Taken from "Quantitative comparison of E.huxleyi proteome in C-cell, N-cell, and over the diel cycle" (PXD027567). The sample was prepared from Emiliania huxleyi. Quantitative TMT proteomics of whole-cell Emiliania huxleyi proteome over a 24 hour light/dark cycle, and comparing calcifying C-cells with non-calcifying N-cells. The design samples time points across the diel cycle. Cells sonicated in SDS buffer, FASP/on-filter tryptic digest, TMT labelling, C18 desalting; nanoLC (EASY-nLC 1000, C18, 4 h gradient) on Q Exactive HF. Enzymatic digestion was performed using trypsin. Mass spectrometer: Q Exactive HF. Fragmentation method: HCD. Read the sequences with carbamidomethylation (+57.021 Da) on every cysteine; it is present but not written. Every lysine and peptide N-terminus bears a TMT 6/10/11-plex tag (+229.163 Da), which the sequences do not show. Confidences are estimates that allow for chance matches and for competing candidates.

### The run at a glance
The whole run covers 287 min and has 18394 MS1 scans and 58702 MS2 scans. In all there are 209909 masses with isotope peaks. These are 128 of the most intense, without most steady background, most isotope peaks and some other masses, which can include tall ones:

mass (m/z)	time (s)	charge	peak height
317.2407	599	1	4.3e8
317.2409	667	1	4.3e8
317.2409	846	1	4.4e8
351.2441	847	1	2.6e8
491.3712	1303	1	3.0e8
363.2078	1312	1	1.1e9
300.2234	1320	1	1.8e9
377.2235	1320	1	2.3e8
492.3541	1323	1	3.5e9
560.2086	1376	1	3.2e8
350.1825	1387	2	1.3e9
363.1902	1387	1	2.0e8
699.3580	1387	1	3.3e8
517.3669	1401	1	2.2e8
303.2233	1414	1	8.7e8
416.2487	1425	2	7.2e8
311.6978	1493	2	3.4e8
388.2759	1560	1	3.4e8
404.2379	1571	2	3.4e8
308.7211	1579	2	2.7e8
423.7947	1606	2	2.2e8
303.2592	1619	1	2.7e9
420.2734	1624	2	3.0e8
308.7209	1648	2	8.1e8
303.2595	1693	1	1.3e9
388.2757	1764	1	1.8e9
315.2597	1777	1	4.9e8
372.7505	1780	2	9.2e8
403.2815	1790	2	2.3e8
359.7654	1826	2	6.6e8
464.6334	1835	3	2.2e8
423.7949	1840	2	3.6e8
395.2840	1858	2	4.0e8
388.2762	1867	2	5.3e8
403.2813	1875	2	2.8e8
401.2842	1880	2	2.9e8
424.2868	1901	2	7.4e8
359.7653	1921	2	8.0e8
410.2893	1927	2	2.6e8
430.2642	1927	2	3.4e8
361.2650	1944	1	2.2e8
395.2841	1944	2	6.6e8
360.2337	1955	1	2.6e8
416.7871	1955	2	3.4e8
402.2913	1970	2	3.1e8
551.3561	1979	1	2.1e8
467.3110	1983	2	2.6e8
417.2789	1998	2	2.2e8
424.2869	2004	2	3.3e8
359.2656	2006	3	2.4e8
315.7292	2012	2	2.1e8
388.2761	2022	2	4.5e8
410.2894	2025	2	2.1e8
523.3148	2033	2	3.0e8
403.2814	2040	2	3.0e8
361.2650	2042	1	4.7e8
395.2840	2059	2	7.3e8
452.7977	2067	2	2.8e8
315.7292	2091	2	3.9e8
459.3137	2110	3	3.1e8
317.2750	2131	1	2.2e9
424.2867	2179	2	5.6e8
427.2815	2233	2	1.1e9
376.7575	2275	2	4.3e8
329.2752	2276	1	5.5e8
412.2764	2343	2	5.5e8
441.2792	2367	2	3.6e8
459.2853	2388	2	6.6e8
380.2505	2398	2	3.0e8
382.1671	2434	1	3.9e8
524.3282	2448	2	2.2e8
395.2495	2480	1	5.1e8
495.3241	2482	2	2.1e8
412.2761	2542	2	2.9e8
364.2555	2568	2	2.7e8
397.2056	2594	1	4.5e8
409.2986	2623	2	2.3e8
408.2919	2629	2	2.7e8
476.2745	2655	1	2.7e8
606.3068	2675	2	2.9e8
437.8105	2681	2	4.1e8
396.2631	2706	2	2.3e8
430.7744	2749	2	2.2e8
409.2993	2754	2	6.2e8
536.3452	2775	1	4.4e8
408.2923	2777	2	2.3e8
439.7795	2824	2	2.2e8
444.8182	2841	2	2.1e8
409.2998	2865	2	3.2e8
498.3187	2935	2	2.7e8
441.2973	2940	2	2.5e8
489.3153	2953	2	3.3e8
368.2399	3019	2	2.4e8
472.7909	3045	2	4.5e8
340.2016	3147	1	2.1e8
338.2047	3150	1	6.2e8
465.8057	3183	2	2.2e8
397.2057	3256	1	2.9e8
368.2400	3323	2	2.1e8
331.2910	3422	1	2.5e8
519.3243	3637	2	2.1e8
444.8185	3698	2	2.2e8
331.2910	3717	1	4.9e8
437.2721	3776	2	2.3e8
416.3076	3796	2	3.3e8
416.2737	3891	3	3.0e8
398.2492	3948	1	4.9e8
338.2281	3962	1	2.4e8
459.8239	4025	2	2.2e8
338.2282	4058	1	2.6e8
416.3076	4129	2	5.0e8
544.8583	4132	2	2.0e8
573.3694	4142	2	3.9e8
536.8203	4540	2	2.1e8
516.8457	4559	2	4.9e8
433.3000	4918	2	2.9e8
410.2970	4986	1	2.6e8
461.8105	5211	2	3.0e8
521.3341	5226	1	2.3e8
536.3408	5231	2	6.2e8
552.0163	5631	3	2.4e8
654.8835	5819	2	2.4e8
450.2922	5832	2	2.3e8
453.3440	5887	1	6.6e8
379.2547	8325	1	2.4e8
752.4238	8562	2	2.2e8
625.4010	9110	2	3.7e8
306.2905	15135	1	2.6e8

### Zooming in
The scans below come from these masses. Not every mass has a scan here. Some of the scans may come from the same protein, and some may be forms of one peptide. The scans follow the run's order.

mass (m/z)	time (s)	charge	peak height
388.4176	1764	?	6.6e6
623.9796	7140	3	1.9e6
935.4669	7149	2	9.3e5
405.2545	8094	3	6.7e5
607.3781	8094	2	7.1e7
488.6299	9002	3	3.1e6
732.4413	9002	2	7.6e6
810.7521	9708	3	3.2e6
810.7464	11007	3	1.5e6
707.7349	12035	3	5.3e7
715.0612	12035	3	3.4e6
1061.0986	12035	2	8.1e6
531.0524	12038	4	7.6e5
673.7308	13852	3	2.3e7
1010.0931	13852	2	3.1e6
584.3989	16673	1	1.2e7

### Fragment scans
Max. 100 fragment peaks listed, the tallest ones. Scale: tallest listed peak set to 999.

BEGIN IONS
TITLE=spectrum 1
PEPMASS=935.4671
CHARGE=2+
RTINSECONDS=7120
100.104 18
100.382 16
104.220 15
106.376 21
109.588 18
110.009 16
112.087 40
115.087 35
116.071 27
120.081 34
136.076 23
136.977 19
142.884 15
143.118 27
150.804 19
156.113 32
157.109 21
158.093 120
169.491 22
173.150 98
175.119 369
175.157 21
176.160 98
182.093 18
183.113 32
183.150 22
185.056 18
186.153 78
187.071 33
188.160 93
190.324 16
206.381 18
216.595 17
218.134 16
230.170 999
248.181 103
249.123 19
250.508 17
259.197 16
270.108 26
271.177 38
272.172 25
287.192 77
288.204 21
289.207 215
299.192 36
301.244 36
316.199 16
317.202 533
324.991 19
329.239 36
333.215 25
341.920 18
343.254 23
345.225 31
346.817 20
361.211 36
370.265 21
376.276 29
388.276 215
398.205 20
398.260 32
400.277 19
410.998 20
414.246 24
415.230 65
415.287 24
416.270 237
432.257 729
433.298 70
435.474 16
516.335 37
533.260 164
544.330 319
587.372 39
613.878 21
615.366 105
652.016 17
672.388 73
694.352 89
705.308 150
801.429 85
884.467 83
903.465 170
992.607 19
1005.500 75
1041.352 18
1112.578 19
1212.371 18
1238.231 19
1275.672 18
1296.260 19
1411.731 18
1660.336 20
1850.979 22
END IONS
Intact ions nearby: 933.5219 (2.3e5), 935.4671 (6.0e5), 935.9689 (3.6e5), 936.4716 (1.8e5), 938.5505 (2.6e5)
Ions assigned: 175.119 [y1 +R]; 288.204 [y2 +L]; 345.225 [y3 +G]; 432.257 [y4 +S]; 694.352 [y6 +FD]; 317.202 [b1 +S]; 416.270 [b2 +V]; 544.330 [b3 +Q]; 615.366 [b4 +A]; 672.388 [b5 +G]; 801.429 [b6 +E]; 157.109 [y1-H2O]; 158.093 [y1-NH3]; 271.177 [y2-NH3]; 414.246 [y4-H2O]; 415.230 [y4-NH3]; 1005.500 [y9-CH4SO]; 398.260 [b2-H2O]; 884.467 [b7-CH4SO]; 1112.578 [b9-CH4SO]; 289.207 [a1]; 388.276 [a2]; 516.335 [a3]; 587.372 [a4]; 903.465 [p-CH4SO++]; 187.071 [int GE]; 112.087 [imm(R-NH3)]; 120.081 [imm(F)]; 230.170 [whole tag]
Candidates, best first:
1. SVQAGEM(+15.99)VEFDSGLR: 99%
Source protein: ATP synthase subunit alpha (EHUX00137_LOCUS32201, A0A6S9XZE1)

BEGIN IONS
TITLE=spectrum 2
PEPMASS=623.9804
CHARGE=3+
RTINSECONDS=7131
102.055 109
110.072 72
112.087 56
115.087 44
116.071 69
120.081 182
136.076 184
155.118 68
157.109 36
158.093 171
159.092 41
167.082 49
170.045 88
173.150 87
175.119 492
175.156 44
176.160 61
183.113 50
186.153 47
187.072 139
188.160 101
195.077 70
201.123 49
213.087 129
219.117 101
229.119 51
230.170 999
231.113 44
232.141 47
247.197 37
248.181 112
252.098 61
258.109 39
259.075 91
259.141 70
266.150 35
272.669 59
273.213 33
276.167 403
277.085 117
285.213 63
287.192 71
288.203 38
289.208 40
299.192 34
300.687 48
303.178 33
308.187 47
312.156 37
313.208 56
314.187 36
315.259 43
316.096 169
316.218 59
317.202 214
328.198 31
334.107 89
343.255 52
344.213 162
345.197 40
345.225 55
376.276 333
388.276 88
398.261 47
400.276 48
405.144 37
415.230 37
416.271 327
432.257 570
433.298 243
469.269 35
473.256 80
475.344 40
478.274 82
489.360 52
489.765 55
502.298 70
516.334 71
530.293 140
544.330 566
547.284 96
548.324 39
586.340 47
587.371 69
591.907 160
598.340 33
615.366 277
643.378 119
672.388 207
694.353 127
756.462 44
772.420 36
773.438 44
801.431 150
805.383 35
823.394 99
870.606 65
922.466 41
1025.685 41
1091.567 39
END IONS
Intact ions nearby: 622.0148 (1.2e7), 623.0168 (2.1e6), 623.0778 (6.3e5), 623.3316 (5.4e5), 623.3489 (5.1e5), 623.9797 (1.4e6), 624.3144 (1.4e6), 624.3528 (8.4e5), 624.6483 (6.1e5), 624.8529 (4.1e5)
Same neutral mass as scan 1, at another charge and at about the same time. Recurring here: that scan's b4, b5, b6, y1, y2, y3, y4 and y6.
Ions assigned: 175.119 [y1 +R]; 288.203 [y2 +L]; 345.225 [y3 +G]; 432.257 [y4 +S]; 547.284 [y5 +D]; 694.353 [y6 +F]; 823.394 [y7 +E]; 922.466 [y8 +V]; 317.202 [b1 +S]; 416.271 [b2 +V]; 544.330 [b3 +Q]; 615.366 [b4 +A]; 672.388 [b5 +G]; 801.431 [b6 +E]; 157.109 [y1-H2O]; 158.093 [y1-NH3]; 328.198 [y3-NH3]; 415.230 [y4-NH3]; 805.383 [y7-H2O]; 398.261 [b2-H2O]; 598.340 [b4-NH3]; 289.208 [a1]; 388.276 [a2]; 516.334 [a3]; 587.371 [a4]; 773.438 [a6]; 258.109 [int AGE]; 316.096 [int GEM(+15.99)-H2O]; 334.107 [int GEM(+15.99)]; 405.144 [int AGEM(+15.99)]; 102.055 [imm(E)]; 112.087 [imm(R-NH3)]; 120.081 [imm(F)]; 230.170 [whole tag]
Candidates, best first:
1. SVQAGEM(+15.99)VEFDSGLR: 99%
Source protein: ATP synthase subunit alpha (EHUX00137_LOCUS32201, A0A6S9XZE1)

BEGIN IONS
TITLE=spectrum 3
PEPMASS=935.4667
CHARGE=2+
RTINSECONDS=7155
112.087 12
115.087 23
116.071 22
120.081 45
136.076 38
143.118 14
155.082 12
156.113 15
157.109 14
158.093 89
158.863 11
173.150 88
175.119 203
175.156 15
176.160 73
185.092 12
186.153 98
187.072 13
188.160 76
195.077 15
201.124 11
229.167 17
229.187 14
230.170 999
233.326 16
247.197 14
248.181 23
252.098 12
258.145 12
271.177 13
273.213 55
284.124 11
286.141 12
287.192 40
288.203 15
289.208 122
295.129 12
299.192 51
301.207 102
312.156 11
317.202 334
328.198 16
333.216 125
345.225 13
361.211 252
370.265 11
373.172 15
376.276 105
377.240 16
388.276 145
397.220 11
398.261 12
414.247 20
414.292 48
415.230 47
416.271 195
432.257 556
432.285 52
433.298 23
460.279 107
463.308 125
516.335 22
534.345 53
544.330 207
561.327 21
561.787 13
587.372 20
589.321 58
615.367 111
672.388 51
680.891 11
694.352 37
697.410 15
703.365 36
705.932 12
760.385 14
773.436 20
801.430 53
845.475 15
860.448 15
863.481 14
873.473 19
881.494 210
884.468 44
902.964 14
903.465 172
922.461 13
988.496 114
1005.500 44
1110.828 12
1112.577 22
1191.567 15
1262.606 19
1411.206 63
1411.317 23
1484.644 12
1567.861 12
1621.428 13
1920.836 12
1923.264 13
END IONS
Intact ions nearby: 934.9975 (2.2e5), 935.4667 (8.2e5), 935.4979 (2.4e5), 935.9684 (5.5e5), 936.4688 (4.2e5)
Same neutral mass as scan 2, in a different charge state and at about the same time. Shared peaks include that scan's b5, b6, y1, y2, y3, y4, y6 and y8.
Ions assigned: 175.119 [y1 +R]; 288.203 [y2 +L]; 345.225 [y3 +G]; 432.257 [y4 +S]; 694.352 [y6 +FD]; 922.461 [y8 +VE]; 317.202 [b1 +S]; 416.271 [b2 +V]; 544.330 [b3 +Q]; 615.367 [b4 +A]; 672.388 [b5 +G]; 801.430 [b6 +E]; 157.109 [y1-H2O]; 158.093 [y1-NH3]; 271.177 [y2-NH3]; 328.198 [y3-NH3]; 414.247 [y4-H2O]; 415.230 [y4-NH3]; 1005.500 [y9-CH4SO]; 1191.567 [y11-CH4SO]; 1262.606 [y12-CH4SO]; 398.261 [b2-H2O]; 884.468 [b7-CH4SO]; 1112.577 [b9-CH4SO]; 289.208 [a1]; 388.276 [a2]; 516.335 [a3]; 587.372 [a4]; 773.436 [a6]; 903.465 [p-CH4SO++]; 258.145 [int SGL]; 373.172 [int DSGL]; 112.087 [imm(R-NH3)]; 120.081 [imm(F)]; 230.170 [whole tag]
Candidates, best first:
1. SVQAGEM(+15.99)VEFDSGLR: 99%
Source protein: ATP synthase subunit alpha (EHUX00137_LOCUS32201, A0A6S9XZE1)

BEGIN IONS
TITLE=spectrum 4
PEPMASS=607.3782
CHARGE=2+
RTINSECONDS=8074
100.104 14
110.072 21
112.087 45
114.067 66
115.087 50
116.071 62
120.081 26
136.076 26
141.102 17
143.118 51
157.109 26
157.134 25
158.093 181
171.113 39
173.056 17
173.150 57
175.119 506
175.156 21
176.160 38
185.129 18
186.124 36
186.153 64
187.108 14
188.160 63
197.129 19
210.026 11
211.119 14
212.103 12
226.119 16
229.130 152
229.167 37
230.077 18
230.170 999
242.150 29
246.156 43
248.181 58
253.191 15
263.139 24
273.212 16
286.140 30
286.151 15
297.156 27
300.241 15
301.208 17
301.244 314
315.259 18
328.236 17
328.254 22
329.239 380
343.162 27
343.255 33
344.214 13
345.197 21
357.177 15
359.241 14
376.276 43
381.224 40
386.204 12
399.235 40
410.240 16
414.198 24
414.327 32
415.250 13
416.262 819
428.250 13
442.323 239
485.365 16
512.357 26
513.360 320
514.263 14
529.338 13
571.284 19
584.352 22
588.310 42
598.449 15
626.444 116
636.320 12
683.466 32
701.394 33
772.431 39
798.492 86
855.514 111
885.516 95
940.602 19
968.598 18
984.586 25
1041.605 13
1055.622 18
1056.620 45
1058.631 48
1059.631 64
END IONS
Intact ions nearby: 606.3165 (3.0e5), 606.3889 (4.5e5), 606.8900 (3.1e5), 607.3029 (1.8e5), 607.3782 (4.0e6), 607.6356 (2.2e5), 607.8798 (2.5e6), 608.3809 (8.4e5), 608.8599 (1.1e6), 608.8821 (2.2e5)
Ions assigned: 175.119 [y1 +R]; 246.156 [y2 +A]; 359.241 [y3 +I]; 416.262 [y4 +G]; 588.310 [y6 +GD]; 701.394 [y7 +I]; 772.431 [y8 +A]; 885.516 [y9 +L]; 329.239 [b1 +V]; 442.323 [b2 +L]; 513.360 [b3 +A]; 626.444 [b4 +I]; 683.466 [b5 +G]; 798.492 [b6 +D]; 855.514 [b7 +G]; 968.598 [b8 +I]; 157.109 [y1-H2O]; 158.093 [y1-NH3]; 229.130 [y2-NH3]; 399.235 [y4-NH3]; 514.263 [y5-NH3]; 571.284 [y6-NH3]; 301.244 [a1]; 414.327 [a2]; 485.365 [a3]; 598.449 [a4]; 940.602 [a8]; 143.118 [int IG-CO]; 157.134 [int LA-CO]; 171.113 [int IG]; 173.056 [int GD]; 185.129 [int LA]; 230.077 [int GDG]; 242.150 [int AIG]; 286.140 [int IGD]; 343.162 [int IGDG]; 357.177 [int AIGD]; 112.087 [imm(R-NH3)]; 230.170 [whole tag]
Candidates, best first:
1. VLAIGDGIAR: 99%
Source protein: ATP synthase subunit alpha (EHUX00137_LOCUS32201, A0A6S9XZE1)

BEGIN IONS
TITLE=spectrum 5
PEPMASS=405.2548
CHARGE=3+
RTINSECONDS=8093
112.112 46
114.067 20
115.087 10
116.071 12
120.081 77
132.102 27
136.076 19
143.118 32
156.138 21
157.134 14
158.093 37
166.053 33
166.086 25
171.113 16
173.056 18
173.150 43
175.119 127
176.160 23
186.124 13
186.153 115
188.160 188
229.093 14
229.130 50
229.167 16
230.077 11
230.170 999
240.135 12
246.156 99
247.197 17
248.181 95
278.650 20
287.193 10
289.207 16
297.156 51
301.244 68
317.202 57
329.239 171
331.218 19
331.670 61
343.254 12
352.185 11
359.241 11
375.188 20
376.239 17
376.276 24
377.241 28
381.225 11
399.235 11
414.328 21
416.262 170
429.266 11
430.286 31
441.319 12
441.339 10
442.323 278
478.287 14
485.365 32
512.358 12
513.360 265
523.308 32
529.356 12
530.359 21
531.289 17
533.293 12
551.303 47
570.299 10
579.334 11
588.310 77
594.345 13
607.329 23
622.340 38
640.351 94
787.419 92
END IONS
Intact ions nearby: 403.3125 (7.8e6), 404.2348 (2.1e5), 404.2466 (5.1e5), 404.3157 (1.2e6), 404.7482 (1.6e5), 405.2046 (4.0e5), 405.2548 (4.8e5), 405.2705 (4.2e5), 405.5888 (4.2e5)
The same neutral mass as scan 4, in a different charge state and at about the same time. Recurring here: that scan's b1, b2, b3, y1, y2, y3, y4 and y6.
Ions assigned: 175.119 [y1 +R]; 246.156 [y2 +A]; 359.241 [y3 +I]; 416.262 [y4 +G]; 531.289 [y5 +D]; 588.310 [y6 +G]; 329.239 [b1 +V]; 442.323 [b2 +L]; 513.360 [b3 +A]; 158.093 [y1-NH3]; 229.130 [y2-NH3]; 399.235 [y4-NH3]; 570.299 [y6-H2O]; 301.244 [a1]; 414.328 [a2]; 485.365 [a3]; 230.077 [int GDG]; 230.170 [whole tag]
Candidates, best first:
1. VLAIGDGIAR: 99%
Source protein: ATP synthase subunit alpha (EHUX00137_LOCUS32201, A0A6S9XZE1)

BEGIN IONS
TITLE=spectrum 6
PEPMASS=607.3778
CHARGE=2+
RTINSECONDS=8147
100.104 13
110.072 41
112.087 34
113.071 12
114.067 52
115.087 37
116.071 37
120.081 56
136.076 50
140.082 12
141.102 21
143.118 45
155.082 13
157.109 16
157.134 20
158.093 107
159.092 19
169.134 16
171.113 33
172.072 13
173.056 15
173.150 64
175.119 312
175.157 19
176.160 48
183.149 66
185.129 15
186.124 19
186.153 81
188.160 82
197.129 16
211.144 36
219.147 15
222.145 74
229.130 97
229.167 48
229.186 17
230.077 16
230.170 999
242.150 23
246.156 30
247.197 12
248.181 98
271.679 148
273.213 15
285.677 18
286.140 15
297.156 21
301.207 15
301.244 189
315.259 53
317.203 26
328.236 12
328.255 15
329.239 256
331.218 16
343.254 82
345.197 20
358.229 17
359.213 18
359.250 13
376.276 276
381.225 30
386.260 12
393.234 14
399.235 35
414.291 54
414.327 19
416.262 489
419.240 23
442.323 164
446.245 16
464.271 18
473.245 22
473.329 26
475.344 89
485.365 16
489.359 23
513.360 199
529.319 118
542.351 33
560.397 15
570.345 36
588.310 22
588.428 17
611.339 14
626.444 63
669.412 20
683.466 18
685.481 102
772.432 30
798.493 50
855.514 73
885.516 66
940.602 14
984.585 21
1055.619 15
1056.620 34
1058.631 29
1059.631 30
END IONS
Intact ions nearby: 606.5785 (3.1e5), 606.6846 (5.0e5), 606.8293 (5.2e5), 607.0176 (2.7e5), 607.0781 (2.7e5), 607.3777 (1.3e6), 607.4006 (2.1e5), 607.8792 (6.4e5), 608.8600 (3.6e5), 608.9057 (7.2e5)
The same precursor as scan 4. Recurring here: that scan's b6, b7, y1, y2, y4, y6, y8 and y9.
Ions assigned: 175.119 [y1 +R]; 246.156 [y2 +A]; 416.262 [y4 +GI]; 588.310 [y6 +GD]; 772.432 [y8 +AI]; 885.516 [y9 +L]; 329.239 [b1 +V]; 442.323 [b2 +L]; 513.360 [b3 +A]; 626.444 [b4 +I]; 683.466 [b5 +G]; 798.493 [b6 +D]; 855.514 [b7 +G]; 157.109 [y1-H2O]; 158.093 [y1-NH3]; 229.130 [y2-NH3]; 399.235 [y4-NH3]; 301.244 [a1]; 414.327 [a2]; 485.365 [a3]; 230.077 [int GDG]; 242.150 [int AIG]; 286.140 [int IGD]; 112.087 [imm(R-NH3)]; 230.170 [whole tag]
Candidates, best first:
1. VLAIGDGIAR: 99%
Source protein: ATP synthase subunit alpha (EHUX00137_LOCUS32201, A0A6S9XZE1)

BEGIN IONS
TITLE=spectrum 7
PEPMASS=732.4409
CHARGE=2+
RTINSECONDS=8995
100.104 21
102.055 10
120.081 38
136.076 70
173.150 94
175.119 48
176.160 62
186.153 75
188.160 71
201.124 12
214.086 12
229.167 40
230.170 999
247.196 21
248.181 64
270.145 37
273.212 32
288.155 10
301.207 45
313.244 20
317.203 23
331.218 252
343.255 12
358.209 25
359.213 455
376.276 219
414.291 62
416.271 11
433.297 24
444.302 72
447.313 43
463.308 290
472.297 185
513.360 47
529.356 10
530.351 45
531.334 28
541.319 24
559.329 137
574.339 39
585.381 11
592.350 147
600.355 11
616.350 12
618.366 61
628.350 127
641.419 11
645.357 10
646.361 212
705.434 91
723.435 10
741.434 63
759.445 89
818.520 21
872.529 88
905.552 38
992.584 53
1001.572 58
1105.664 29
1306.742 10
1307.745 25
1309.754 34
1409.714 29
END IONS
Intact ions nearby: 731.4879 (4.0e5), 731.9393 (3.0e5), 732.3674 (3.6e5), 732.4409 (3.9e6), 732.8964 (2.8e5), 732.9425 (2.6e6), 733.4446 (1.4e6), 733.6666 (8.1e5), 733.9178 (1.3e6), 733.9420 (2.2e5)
Ions assigned: 376.276 [y1 +K]; 463.308 [y2 +S]; 592.350 [y3 +E]; 705.434 [y4 +I]; 818.520 [y5 +I]; 905.552 [y6 +S]; 992.584 [y7 +S]; 1105.664 [y8 +L]; 359.213 [b1 +E]; 472.297 [b2 +L]; 559.329 [b3 +S]; 646.361 [b4 +S]; 759.445 [b5 +I]; 872.529 [b6 +I]; 1001.572 [b7 +E]; 574.339 [y3-H2O]; 541.319 [b3-H2O]; 628.350 [b4-H2O]; 741.434 [b5-H2O]; 331.218 [a1]; 444.302 [a2]; 531.334 [a3]; 618.366 [a4]; 723.435 [p-H2O++]; 201.124 [int LS]; 270.145 [int LSS-H2O]; 288.155 [int LSS]; 102.055 [imm(E)]; 230.170 [whole tag]
Candidates, best first:
1. ELSSIIESK: 99%
Source protein: ATP synthase subunit alpha (EHUX00137_LOCUS32201, A0A6S9XZE1)

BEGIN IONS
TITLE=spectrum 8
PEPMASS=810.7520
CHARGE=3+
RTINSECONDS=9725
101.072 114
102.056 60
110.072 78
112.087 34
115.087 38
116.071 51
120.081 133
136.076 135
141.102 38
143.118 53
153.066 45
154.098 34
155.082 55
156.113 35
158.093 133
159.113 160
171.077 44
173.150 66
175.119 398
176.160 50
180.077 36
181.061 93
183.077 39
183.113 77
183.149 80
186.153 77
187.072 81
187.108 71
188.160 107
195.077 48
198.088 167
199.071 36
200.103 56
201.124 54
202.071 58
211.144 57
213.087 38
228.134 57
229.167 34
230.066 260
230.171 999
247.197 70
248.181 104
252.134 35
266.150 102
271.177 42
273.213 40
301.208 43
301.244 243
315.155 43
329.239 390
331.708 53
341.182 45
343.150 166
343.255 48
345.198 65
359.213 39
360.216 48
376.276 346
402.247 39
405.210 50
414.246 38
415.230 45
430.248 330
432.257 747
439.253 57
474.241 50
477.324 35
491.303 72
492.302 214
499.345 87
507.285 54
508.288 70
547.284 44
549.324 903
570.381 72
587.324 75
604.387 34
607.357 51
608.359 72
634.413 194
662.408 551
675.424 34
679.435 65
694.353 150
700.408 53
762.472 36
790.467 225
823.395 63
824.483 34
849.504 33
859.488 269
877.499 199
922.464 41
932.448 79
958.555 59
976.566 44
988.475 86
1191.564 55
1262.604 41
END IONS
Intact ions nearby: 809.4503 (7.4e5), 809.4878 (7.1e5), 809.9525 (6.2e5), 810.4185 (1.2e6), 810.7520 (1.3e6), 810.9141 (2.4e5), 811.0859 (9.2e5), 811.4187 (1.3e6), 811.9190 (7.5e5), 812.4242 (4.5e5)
Against scan 1, the neutral mass is about 560.31 Da heavier. Recurring here: scan 1's y1, y4 and y6. Moved by the same mass: scan 1's b1 to 877.499 (b6 here), b2 to 976.566 (b7 here).
Ions assigned: 175.119 [y1 +R]; 432.257 [y4 +SGL]; 547.284 [y5 +D]; 694.353 [y6 +F]; 823.395 [y7 +E]; 922.464 [y8 +V]; 329.239 [b1 +V]; 492.302 [b2 +Y]; 549.324 [b3 +G]; 662.408 [b4 +L]; 790.467 [b5 +Q]; 877.499 [b6 +S]; 976.566 [b7 +V]; 158.093 [y1-NH3]; 271.177 [y2-NH3]; 414.246 [y4-H2O]; 415.230 [y4-NH3]; 1191.564 [y11-CH4SO]; 1262.604 [y12-CH4SO]; 932.448 [y17-H2O++]; 859.488 [b6-H2O]; 958.555 [b7-H2O]; 301.244 [a1]; 634.413 [a4]; 762.472 [a5]; 849.504 [a6]; 159.113 [int SV-CO]; 187.072 [int GE]; 187.108 [int SV]; 200.103 [int QA]; 228.134 [int VQ]; 101.072 [imm(Q)]; 102.056 [imm(E)]; 112.087 [imm(R-NH3)]; 120.081 [imm(F)]; 136.076 [imm(Y)]; 230.171 [whole tag]
Candidates, best first:
1. VYGLQSVQAGEM(+15.99)VEFDSGLR: 90%
Source protein: ATP synthase subunit alpha (EHUX00137_LOCUS32201, A0A6S9XZE1)

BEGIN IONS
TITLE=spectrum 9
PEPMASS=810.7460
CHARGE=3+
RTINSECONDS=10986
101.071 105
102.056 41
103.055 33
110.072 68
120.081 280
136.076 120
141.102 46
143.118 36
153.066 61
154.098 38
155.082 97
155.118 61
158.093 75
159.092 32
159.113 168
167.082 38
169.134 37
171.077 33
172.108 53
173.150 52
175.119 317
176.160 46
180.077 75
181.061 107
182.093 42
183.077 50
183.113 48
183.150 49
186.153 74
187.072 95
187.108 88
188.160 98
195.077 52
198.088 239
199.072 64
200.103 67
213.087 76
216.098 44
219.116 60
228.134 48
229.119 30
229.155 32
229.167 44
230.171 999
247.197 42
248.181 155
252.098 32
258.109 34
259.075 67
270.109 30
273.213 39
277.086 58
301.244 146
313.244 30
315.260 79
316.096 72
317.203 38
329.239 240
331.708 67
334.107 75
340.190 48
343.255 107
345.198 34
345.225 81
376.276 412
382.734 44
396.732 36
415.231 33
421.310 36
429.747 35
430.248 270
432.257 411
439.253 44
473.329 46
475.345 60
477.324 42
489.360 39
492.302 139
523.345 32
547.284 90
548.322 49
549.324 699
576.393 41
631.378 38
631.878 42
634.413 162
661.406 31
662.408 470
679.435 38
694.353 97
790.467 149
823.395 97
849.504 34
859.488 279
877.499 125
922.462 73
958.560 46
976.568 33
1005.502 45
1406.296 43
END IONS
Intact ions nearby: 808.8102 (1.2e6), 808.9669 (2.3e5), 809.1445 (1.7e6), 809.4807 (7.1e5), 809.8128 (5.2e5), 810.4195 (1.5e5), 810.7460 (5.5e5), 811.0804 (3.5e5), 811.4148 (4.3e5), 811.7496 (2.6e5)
Same precursor as scan 8, but 21 min later. Recurring here: that scan's b6, b7, y1, y4, y5, y6, y7 and y8.
Ions assigned: 175.119 [y1 +R]; 345.225 [y3 +GL]; 432.257 [y4 +S]; 547.284 [y5 +D]; 694.353 [y6 +F]; 823.395 [y7 +E]; 922.462 [y8 +V]; 329.239 [b1 +V]; 492.302 [b2 +Y]; 549.324 [b3 +G]; 662.408 [b4 +L]; 790.467 [b5 +Q]; 877.499 [b6 +S]; 976.568 [b7 +V]; 158.093 [y1-NH3]; 415.231 [y4-NH3]; 1005.502 [y9-CH4SO]; 859.488 [b6-H2O]; 958.560 [b7-H2O]; 301.244 [a1]; 634.413 [a4]; 849.504 [a6]; 258.109 [int AGE]; 316.096 [int GEM(+15.99)-H2O]; 334.107 [int GEM(+15.99)]; 101.071 [imm(Q)]; 102.056 [imm(E)]; 120.081 [imm(F)]; 136.076 [imm(Y)]; 230.171 [whole tag]
Candidates, best first:
1. VYGLQSVQAGEM(+15.99)VEFDSGLR: 99%
Source protein: ATP synthase subunit alpha (EHUX00137_LOCUS32201, A0A6S9XZE1)

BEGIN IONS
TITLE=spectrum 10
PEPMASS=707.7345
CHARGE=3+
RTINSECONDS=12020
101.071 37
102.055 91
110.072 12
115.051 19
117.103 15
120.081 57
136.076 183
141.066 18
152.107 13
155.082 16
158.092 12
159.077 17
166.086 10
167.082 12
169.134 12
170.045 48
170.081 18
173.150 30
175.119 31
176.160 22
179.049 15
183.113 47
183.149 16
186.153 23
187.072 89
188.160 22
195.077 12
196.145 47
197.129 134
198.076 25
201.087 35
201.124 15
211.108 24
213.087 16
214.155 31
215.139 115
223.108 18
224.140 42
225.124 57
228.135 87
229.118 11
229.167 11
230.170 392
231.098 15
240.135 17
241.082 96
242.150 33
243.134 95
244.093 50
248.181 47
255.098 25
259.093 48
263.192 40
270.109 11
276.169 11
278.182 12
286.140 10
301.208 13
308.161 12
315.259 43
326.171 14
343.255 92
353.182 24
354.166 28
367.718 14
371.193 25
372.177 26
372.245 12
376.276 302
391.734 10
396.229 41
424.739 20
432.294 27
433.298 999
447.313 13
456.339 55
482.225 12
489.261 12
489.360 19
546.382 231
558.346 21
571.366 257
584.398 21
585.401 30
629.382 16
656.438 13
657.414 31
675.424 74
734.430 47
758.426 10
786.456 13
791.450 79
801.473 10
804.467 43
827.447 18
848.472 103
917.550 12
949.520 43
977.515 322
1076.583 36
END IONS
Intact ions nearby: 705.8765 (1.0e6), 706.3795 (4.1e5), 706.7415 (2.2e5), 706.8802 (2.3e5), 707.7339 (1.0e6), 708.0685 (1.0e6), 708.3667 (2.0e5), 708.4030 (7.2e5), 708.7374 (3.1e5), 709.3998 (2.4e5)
Ions assigned: 376.276 [y1 +K]; 433.298 [y2 +G]; 546.382 [y3 +I]; 675.424 [y4 +E]; 804.467 [y5 +E]; 917.550 [y6 +L]; 343.255 [b1 +L]; 456.339 [b2 +L]; 571.366 [b3 +D]; 734.430 [b4 +Y]; 791.450 [b5 +G]; 848.472 [b6 +G]; 977.515 [b7 +E]; 1076.583 [b8 +V]; 657.414 [y4-H2O]; 786.456 [y5-H2O]; 315.259 [a1]; 949.520 [a7]; 115.051 [int GG]; 159.077 [int GE-CO]; 187.072 [int GE]; 201.124 [int LD-CO]; 214.155 [int QL-CO]; 215.139 [int LE-CO]; 225.124 [int LE-H2O]; 228.135 [int VQ]; 229.118 [int LD]; 231.098 [int EE-CO]; 241.082 [int EE-H2O]; 242.150 [int QL]; 243.134 [int LE]; 244.093 [int GGE]; 259.093 [int EE]; 286.140 [int GEV]; 353.182 [int QLE-H2O]; 354.166 [int LEE-H2O]; 371.193 [int QLE]; 372.177 [int LEE]; 101.071 [imm(Q)]; 102.055 [imm(E)]; 136.076 [imm(Y)]; 230.170 [whole tag]
Candidates, best first:
1. LLDYGGEVQLEEIGK: 99%
Source protein: ATP synthase subunit alpha (EHUX00137_LOCUS32201, A0A6S9XZE1)

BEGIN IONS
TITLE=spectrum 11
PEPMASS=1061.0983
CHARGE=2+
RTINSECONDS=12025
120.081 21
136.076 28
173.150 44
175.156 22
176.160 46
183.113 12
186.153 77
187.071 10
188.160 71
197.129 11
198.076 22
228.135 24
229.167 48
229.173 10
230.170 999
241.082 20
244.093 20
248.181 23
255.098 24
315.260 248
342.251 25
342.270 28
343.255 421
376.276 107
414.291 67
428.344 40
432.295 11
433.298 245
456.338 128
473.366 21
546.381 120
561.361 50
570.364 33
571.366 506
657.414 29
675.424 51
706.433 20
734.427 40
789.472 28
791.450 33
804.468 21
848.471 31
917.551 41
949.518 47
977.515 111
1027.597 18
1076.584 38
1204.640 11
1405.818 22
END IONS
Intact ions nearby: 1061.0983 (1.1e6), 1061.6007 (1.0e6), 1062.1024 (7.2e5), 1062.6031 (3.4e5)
Same neutral mass as scan 10, at another charge and at about the same time. The peaks in common include scan 10's b7, b8, y1, y2, y3, y4, y5 and y6.
Ions assigned: 376.276 [y1 +K]; 433.298 [y2 +G]; 546.381 [y3 +I]; 675.424 [y4 +E]; 804.468 [y5 +E]; 917.551 [y6 +L]; 343.255 [b1 +L]; 456.338 [b2 +L]; 571.366 [b3 +D]; 734.427 [b4 +Y]; 791.450 [b5 +G]; 848.471 [b6 +G]; 977.515 [b7 +E]; 1076.584 [b8 +V]; 1204.640 [b9 +Q]; 657.414 [y4-H2O]; 1027.597 [y7-H2O]; 315.260 [a1]; 428.344 [a2]; 706.433 [a4]; 949.518 [a7]; 187.071 [int GE]; 228.135 [int VQ]; 244.093 [int GGE]; 136.076 [imm(Y)]; 230.170 [whole tag]
Candidates, best first:
1. LLDYGGEVQLEEIGK: 99%
Source protein: ATP synthase subunit alpha (EHUX00137_LOCUS32201, A0A6S9XZE1)

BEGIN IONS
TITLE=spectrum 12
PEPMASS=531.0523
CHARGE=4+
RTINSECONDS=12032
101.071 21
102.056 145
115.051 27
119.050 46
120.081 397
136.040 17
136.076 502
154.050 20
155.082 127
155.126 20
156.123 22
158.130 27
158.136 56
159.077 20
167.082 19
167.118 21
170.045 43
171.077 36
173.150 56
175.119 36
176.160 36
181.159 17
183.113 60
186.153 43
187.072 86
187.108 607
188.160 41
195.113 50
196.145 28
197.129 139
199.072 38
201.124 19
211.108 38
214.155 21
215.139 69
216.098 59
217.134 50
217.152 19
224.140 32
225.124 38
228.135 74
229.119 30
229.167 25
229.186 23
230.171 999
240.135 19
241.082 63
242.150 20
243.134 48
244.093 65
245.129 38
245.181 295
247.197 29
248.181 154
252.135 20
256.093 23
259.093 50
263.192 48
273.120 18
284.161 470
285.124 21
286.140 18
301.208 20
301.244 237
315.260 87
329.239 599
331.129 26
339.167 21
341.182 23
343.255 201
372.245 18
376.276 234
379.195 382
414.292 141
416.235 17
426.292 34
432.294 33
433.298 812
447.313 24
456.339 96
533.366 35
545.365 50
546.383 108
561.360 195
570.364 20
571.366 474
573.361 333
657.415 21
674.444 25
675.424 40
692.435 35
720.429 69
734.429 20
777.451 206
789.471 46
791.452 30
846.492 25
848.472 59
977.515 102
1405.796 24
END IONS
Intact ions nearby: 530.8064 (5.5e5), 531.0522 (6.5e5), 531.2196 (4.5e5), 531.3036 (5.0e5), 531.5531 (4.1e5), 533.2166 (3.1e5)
The same neutral mass as scan 10, at another charge and at about the same time. The peaks in common include that scan's b4, b5, b6, b7, y1, y2, y3 and y4.
Ions assigned: 376.276 [y1 +K]; 433.298 [y2 +G]; 217.152 [y2++]; 546.383 [y3 +I]; 675.424 [y4 +E]; 343.255 [b1 +L]; 456.339 [b2 +L]; 571.366 [b3 +D]; 734.429 [b4 +Y]; 791.452 [b5 +G]; 848.472 [b6 +G]; 977.515 [b7 +E]; 657.415 [y4-H2O]; 315.260 [a1]; 244.093 [int GGE]; 286.140 [int GEV]; 101.071 [imm(Q)]; 102.056 [imm(E)]; 136.076 [imm(Y)]; 230.171 [whole tag]
Candidates, best first:
1. LLDYGGEVQLEEIGK: 99%
Source protein: ATP synthase subunit alpha (EHUX00137_LOCUS32201, A0A6S9XZE1)

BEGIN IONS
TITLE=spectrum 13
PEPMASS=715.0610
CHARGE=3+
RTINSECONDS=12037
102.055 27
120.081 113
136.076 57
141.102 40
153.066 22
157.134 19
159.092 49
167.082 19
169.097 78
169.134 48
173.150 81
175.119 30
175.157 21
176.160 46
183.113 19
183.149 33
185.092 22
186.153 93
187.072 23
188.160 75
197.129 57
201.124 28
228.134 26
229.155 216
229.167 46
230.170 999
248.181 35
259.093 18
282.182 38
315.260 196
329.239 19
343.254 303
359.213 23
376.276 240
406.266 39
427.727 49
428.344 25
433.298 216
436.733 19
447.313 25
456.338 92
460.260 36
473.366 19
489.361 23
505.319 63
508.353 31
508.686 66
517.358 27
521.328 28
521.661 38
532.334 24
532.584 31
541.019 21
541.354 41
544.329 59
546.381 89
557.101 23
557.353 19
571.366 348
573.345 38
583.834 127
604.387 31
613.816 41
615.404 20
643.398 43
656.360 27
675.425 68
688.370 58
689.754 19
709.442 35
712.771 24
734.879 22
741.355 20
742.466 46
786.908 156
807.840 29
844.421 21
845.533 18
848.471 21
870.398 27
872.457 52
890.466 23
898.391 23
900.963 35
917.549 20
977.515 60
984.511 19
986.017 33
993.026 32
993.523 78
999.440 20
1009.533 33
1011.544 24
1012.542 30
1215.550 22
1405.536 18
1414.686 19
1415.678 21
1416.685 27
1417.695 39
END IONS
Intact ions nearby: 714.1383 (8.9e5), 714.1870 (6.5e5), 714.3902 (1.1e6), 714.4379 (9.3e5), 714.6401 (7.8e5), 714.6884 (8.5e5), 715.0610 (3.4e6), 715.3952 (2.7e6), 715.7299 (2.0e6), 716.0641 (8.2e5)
Relative to scan 11, the neutral mass is about 21.98 Da heavier. Recurring here: scan 11's b2, b3, b6, b7, y1, y2, y3 and y4.
Ions assigned: 376.276 [y1 +K]; 433.298 [y2 +G]; 546.381 [y3 +I]; 675.425 [y4 +E]; 583.834 [y8++]; 786.908 [y12++]; 844.421 [y13++ +D]; 900.963 [y14++ +L]; 343.254 [b1 +L]; 456.338 [b2 +L]; 571.366 [b3 +D]; 848.471 [b6 +YGG]; 977.515 [b7 +E]; 315.260 [a1]; 428.344 [a2]; 102.055 [imm(E)]; 136.076 [imm(Y)]; 230.170 [whole tag]
Candidates, best first:
1. LLDYGGEVQLEEIGK plus a sodium ion in place of a proton (+21.982 Da), site not determined: 90%
Source protein: ATP synthase subunit alpha (EHUX00137_LOCUS32201, A0A6S9XZE1)

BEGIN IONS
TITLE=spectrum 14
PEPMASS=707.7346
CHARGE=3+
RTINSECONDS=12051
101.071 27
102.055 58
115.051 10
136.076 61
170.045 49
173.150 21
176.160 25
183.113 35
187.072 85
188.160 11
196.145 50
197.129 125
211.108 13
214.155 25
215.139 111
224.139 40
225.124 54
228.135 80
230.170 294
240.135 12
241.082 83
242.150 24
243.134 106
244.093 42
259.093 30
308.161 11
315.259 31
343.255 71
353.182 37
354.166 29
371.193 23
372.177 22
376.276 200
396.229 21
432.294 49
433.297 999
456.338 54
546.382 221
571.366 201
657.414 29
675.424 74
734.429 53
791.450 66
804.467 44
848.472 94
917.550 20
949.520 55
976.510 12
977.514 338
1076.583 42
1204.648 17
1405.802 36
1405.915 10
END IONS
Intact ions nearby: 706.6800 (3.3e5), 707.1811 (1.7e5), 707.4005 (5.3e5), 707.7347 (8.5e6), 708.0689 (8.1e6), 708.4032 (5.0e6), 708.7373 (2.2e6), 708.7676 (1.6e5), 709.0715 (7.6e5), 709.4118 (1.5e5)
Same neutral mass as scan 11, at another charge and at about the same time. Shared peaks include that scan's b8, b9, y1, y2, y3, y4, y5 and y6.
Ions assigned: 376.276 [y1 +K]; 433.297 [y2 +G]; 546.382 [y3 +I]; 675.424 [y4 +E]; 804.467 [y5 +E]; 917.550 [y6 +L]; 343.255 [b1 +L]; 456.338 [b2 +L]; 571.366 [b3 +D]; 734.429 [b4 +Y]; 791.450 [b5 +G]; 848.472 [b6 +G]; 977.514 [b7 +E]; 1076.583 [b8 +V]; 1204.648 [b9 +Q]; 657.414 [y4-H2O]; 315.259 [a1]; 949.520 [a7]; 115.051 [int GG]; 187.072 [int GE]; 214.155 [int QL-CO]; 215.139 [int LE-CO]; 225.124 [int LE-H2O]; 228.135 [int VQ]; 241.082 [int EE-H2O]; 242.150 [int QL]; 243.134 [int LE]; 244.093 [int GGE]; 259.093 [int EE]; 353.182 [int QLE-H2O]; 354.166 [int LEE-H2O]; 371.193 [int QLE]; 372.177 [int LEE]; 101.071 [imm(Q)]; 102.055 [imm(E)]; 136.076 [imm(Y)]; 230.170 [whole tag]
Candidates, best first:
1. LLDYGGEVQLEEIGK: 99%
Source protein: ATP synthase subunit alpha (EHUX00137_LOCUS32201, A0A6S9XZE1)

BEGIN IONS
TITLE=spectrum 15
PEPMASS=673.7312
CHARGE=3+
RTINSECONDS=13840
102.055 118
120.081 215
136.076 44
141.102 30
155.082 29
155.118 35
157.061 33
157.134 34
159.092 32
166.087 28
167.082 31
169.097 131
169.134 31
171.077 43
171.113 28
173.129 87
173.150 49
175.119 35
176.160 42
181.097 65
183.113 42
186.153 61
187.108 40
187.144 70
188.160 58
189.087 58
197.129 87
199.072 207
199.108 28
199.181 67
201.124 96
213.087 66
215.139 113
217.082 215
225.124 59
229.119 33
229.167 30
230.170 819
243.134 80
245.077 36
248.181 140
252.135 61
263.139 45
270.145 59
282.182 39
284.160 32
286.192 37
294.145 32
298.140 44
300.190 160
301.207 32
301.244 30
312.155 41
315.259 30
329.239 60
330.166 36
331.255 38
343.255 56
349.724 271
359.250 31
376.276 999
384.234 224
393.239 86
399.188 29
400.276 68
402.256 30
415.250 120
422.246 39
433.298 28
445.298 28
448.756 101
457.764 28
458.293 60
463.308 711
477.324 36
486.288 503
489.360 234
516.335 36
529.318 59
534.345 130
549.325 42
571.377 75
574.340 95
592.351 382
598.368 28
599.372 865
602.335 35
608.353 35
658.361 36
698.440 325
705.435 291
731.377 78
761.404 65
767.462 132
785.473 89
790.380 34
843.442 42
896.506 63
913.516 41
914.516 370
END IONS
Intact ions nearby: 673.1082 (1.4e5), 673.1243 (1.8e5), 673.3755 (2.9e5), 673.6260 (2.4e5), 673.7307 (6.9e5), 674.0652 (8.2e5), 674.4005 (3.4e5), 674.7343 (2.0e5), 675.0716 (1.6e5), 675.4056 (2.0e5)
Against scan 7, the neutral mass is about 555.30 Da heavier. The peaks in common include that scan's y1, y2, y3 and y4. Shifted by that mass: scan 7's b1 to 914.516 (b7 here).
Ions assigned: 376.276 [y1 +K]; 463.308 [y2 +S]; 592.351 [y3 +E]; 705.435 [y4 +I]; 415.250 [b2 +GQ]; 486.288 [b3 +A]; 599.372 [b4 +L]; 698.440 [b5 +V]; 785.473 [b6 +S]; 914.516 [b7 +E]; 359.250 [y1-NH3]; 445.298 [y2-H2O]; 574.340 [y3-H2O]; 896.506 [b7-H2O]; 458.293 [a3]; 571.377 [a4]; 169.097 [int VS-H2O]; 173.129 [int LS-CO]; 183.113 [int LS-H2O]; 187.108 [int VS]; 189.087 [int SE-CO]; 199.072 [int SE-H2O]; 201.124 [int LS]; 215.139 [int EL-CO]; 217.082 [int SE]; 225.124 [int EL-H2O]; 243.134 [int EL]; 282.182 [int LVS-H2O]; 300.190 [int LVS]; 312.155 [int SEL-H2O]; 330.166 [int SEL]; 102.055 [imm(E)]; 230.170 [whole tag]
Candidates, best first:
1. GQALVSELSSIIESK: 99%
Source protein: ATP synthase subunit alpha (EHUX00137_LOCUS32201, A0A6S9XZE1)

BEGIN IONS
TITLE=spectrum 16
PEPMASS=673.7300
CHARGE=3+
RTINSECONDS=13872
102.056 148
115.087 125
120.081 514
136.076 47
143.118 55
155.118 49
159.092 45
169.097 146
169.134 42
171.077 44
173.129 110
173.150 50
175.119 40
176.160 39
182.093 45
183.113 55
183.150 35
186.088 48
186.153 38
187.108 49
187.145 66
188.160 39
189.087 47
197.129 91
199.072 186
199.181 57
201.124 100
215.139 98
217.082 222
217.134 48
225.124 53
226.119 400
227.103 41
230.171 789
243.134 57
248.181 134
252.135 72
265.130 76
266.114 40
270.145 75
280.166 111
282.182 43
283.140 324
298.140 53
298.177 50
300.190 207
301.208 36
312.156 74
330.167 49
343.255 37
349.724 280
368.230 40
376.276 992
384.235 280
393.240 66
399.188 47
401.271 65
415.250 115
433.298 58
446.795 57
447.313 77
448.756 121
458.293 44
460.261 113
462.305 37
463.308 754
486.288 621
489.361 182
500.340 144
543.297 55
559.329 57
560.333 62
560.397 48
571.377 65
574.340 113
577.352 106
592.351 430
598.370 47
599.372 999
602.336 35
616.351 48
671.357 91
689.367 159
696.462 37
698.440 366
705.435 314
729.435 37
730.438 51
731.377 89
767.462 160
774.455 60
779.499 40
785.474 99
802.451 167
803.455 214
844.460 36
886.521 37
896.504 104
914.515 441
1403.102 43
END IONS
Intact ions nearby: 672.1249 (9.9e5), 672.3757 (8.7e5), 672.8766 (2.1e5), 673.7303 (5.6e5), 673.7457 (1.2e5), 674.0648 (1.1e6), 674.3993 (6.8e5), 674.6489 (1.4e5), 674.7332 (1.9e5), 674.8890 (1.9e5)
Same precursor as scan 15. The peaks in common include scan 15's b4, b5, b6, b7, y1, y2, y3 and y4.
Ions assigned: 376.276 [y1 +K]; 463.308 [y2 +S]; 592.351 [y3 +E]; 705.435 [y4 +I]; 415.250 [b2 +GQ]; 486.288 [b3 +A]; 599.372 [b4 +L]; 698.440 [b5 +V]; 785.474 [b6 +S]; 914.515 [b7 +E]; 574.340 [y3-H2O]; 896.504 [b7-H2O]; 458.293 [a3]; 571.377 [a4]; 886.521 [a7]; 282.182 [int LVS-H2O]; 300.190 [int LVS]; 312.156 [int SEL-H2O]; 330.167 [int SEL]; 102.056 [imm(E)]; 230.171 [whole tag]
Candidates, best first:
1. GQALVSELSSIIESK: 99%
Source protein: ATP synthase subunit alpha (EHUX00137_LOCUS32201, A0A6S9XZE1)

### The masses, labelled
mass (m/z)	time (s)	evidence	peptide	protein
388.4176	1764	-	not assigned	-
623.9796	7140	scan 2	SVQAGEM(+15.99)VEFDSGLR	ATP synthase subunit alpha (A0A6S9XZE1)
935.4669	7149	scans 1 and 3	SVQAGEM(+15.99)VEFDSGLR	ATP synthase subunit alpha (A0A6S9XZE1)
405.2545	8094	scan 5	VLAIGDGIAR	ATP synthase subunit alpha (A0A6S9XZE1)
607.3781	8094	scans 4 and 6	VLAIGDGIAR	ATP synthase subunit alpha (A0A6S9XZE1)
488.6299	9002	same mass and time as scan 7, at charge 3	ELSSIIESK	ATP synthase subunit alpha (A0A6S9XZE1)
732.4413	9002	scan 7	ELSSIIESK	ATP synthase subunit alpha (A0A6S9XZE1)
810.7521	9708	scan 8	VYGLQSVQAGEM(+15.99)VEFDSGLR	ATP synthase subunit alpha (A0A6S9XZE1)
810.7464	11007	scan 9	VYGLQSVQAGEM(+15.99)VEFDSGLR	ATP synthase subunit alpha (A0A6S9XZE1)
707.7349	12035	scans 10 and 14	LLDYGGEVQLEEIGK	ATP synthase subunit alpha (A0A6S9XZE1)
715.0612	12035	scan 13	LLDYGGEVQLEEIGK plus a sodium ion in place of a proton (+21.982 Da), site not determined	ATP synthase subunit alpha (A0A6S9XZE1)
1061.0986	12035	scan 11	LLDYGGEVQLEEIGK	ATP synthase subunit alpha (A0A6S9XZE1)
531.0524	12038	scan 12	LLDYGGEVQLEEIGK	ATP synthase subunit alpha (A0A6S9XZE1)
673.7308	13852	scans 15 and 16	GQALVSELSSIIESK	ATP synthase subunit alpha (A0A6S9XZE1)
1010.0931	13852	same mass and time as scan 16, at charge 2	GQALVSELSSIIESK	ATP synthase subunit alpha (A0A6S9XZE1)
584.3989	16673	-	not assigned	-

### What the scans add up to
- Scans 1, 2, 3, 4, 5, 6, 7, 8, 9, 10, 11, 12, 13, 14, 15 and 16: 6 peptides of ATP synthase subunit alpha (EHUX00137_LOCUS32201, A0A6S9XZE1). These scans cover residues 34-93 of its 544 residues.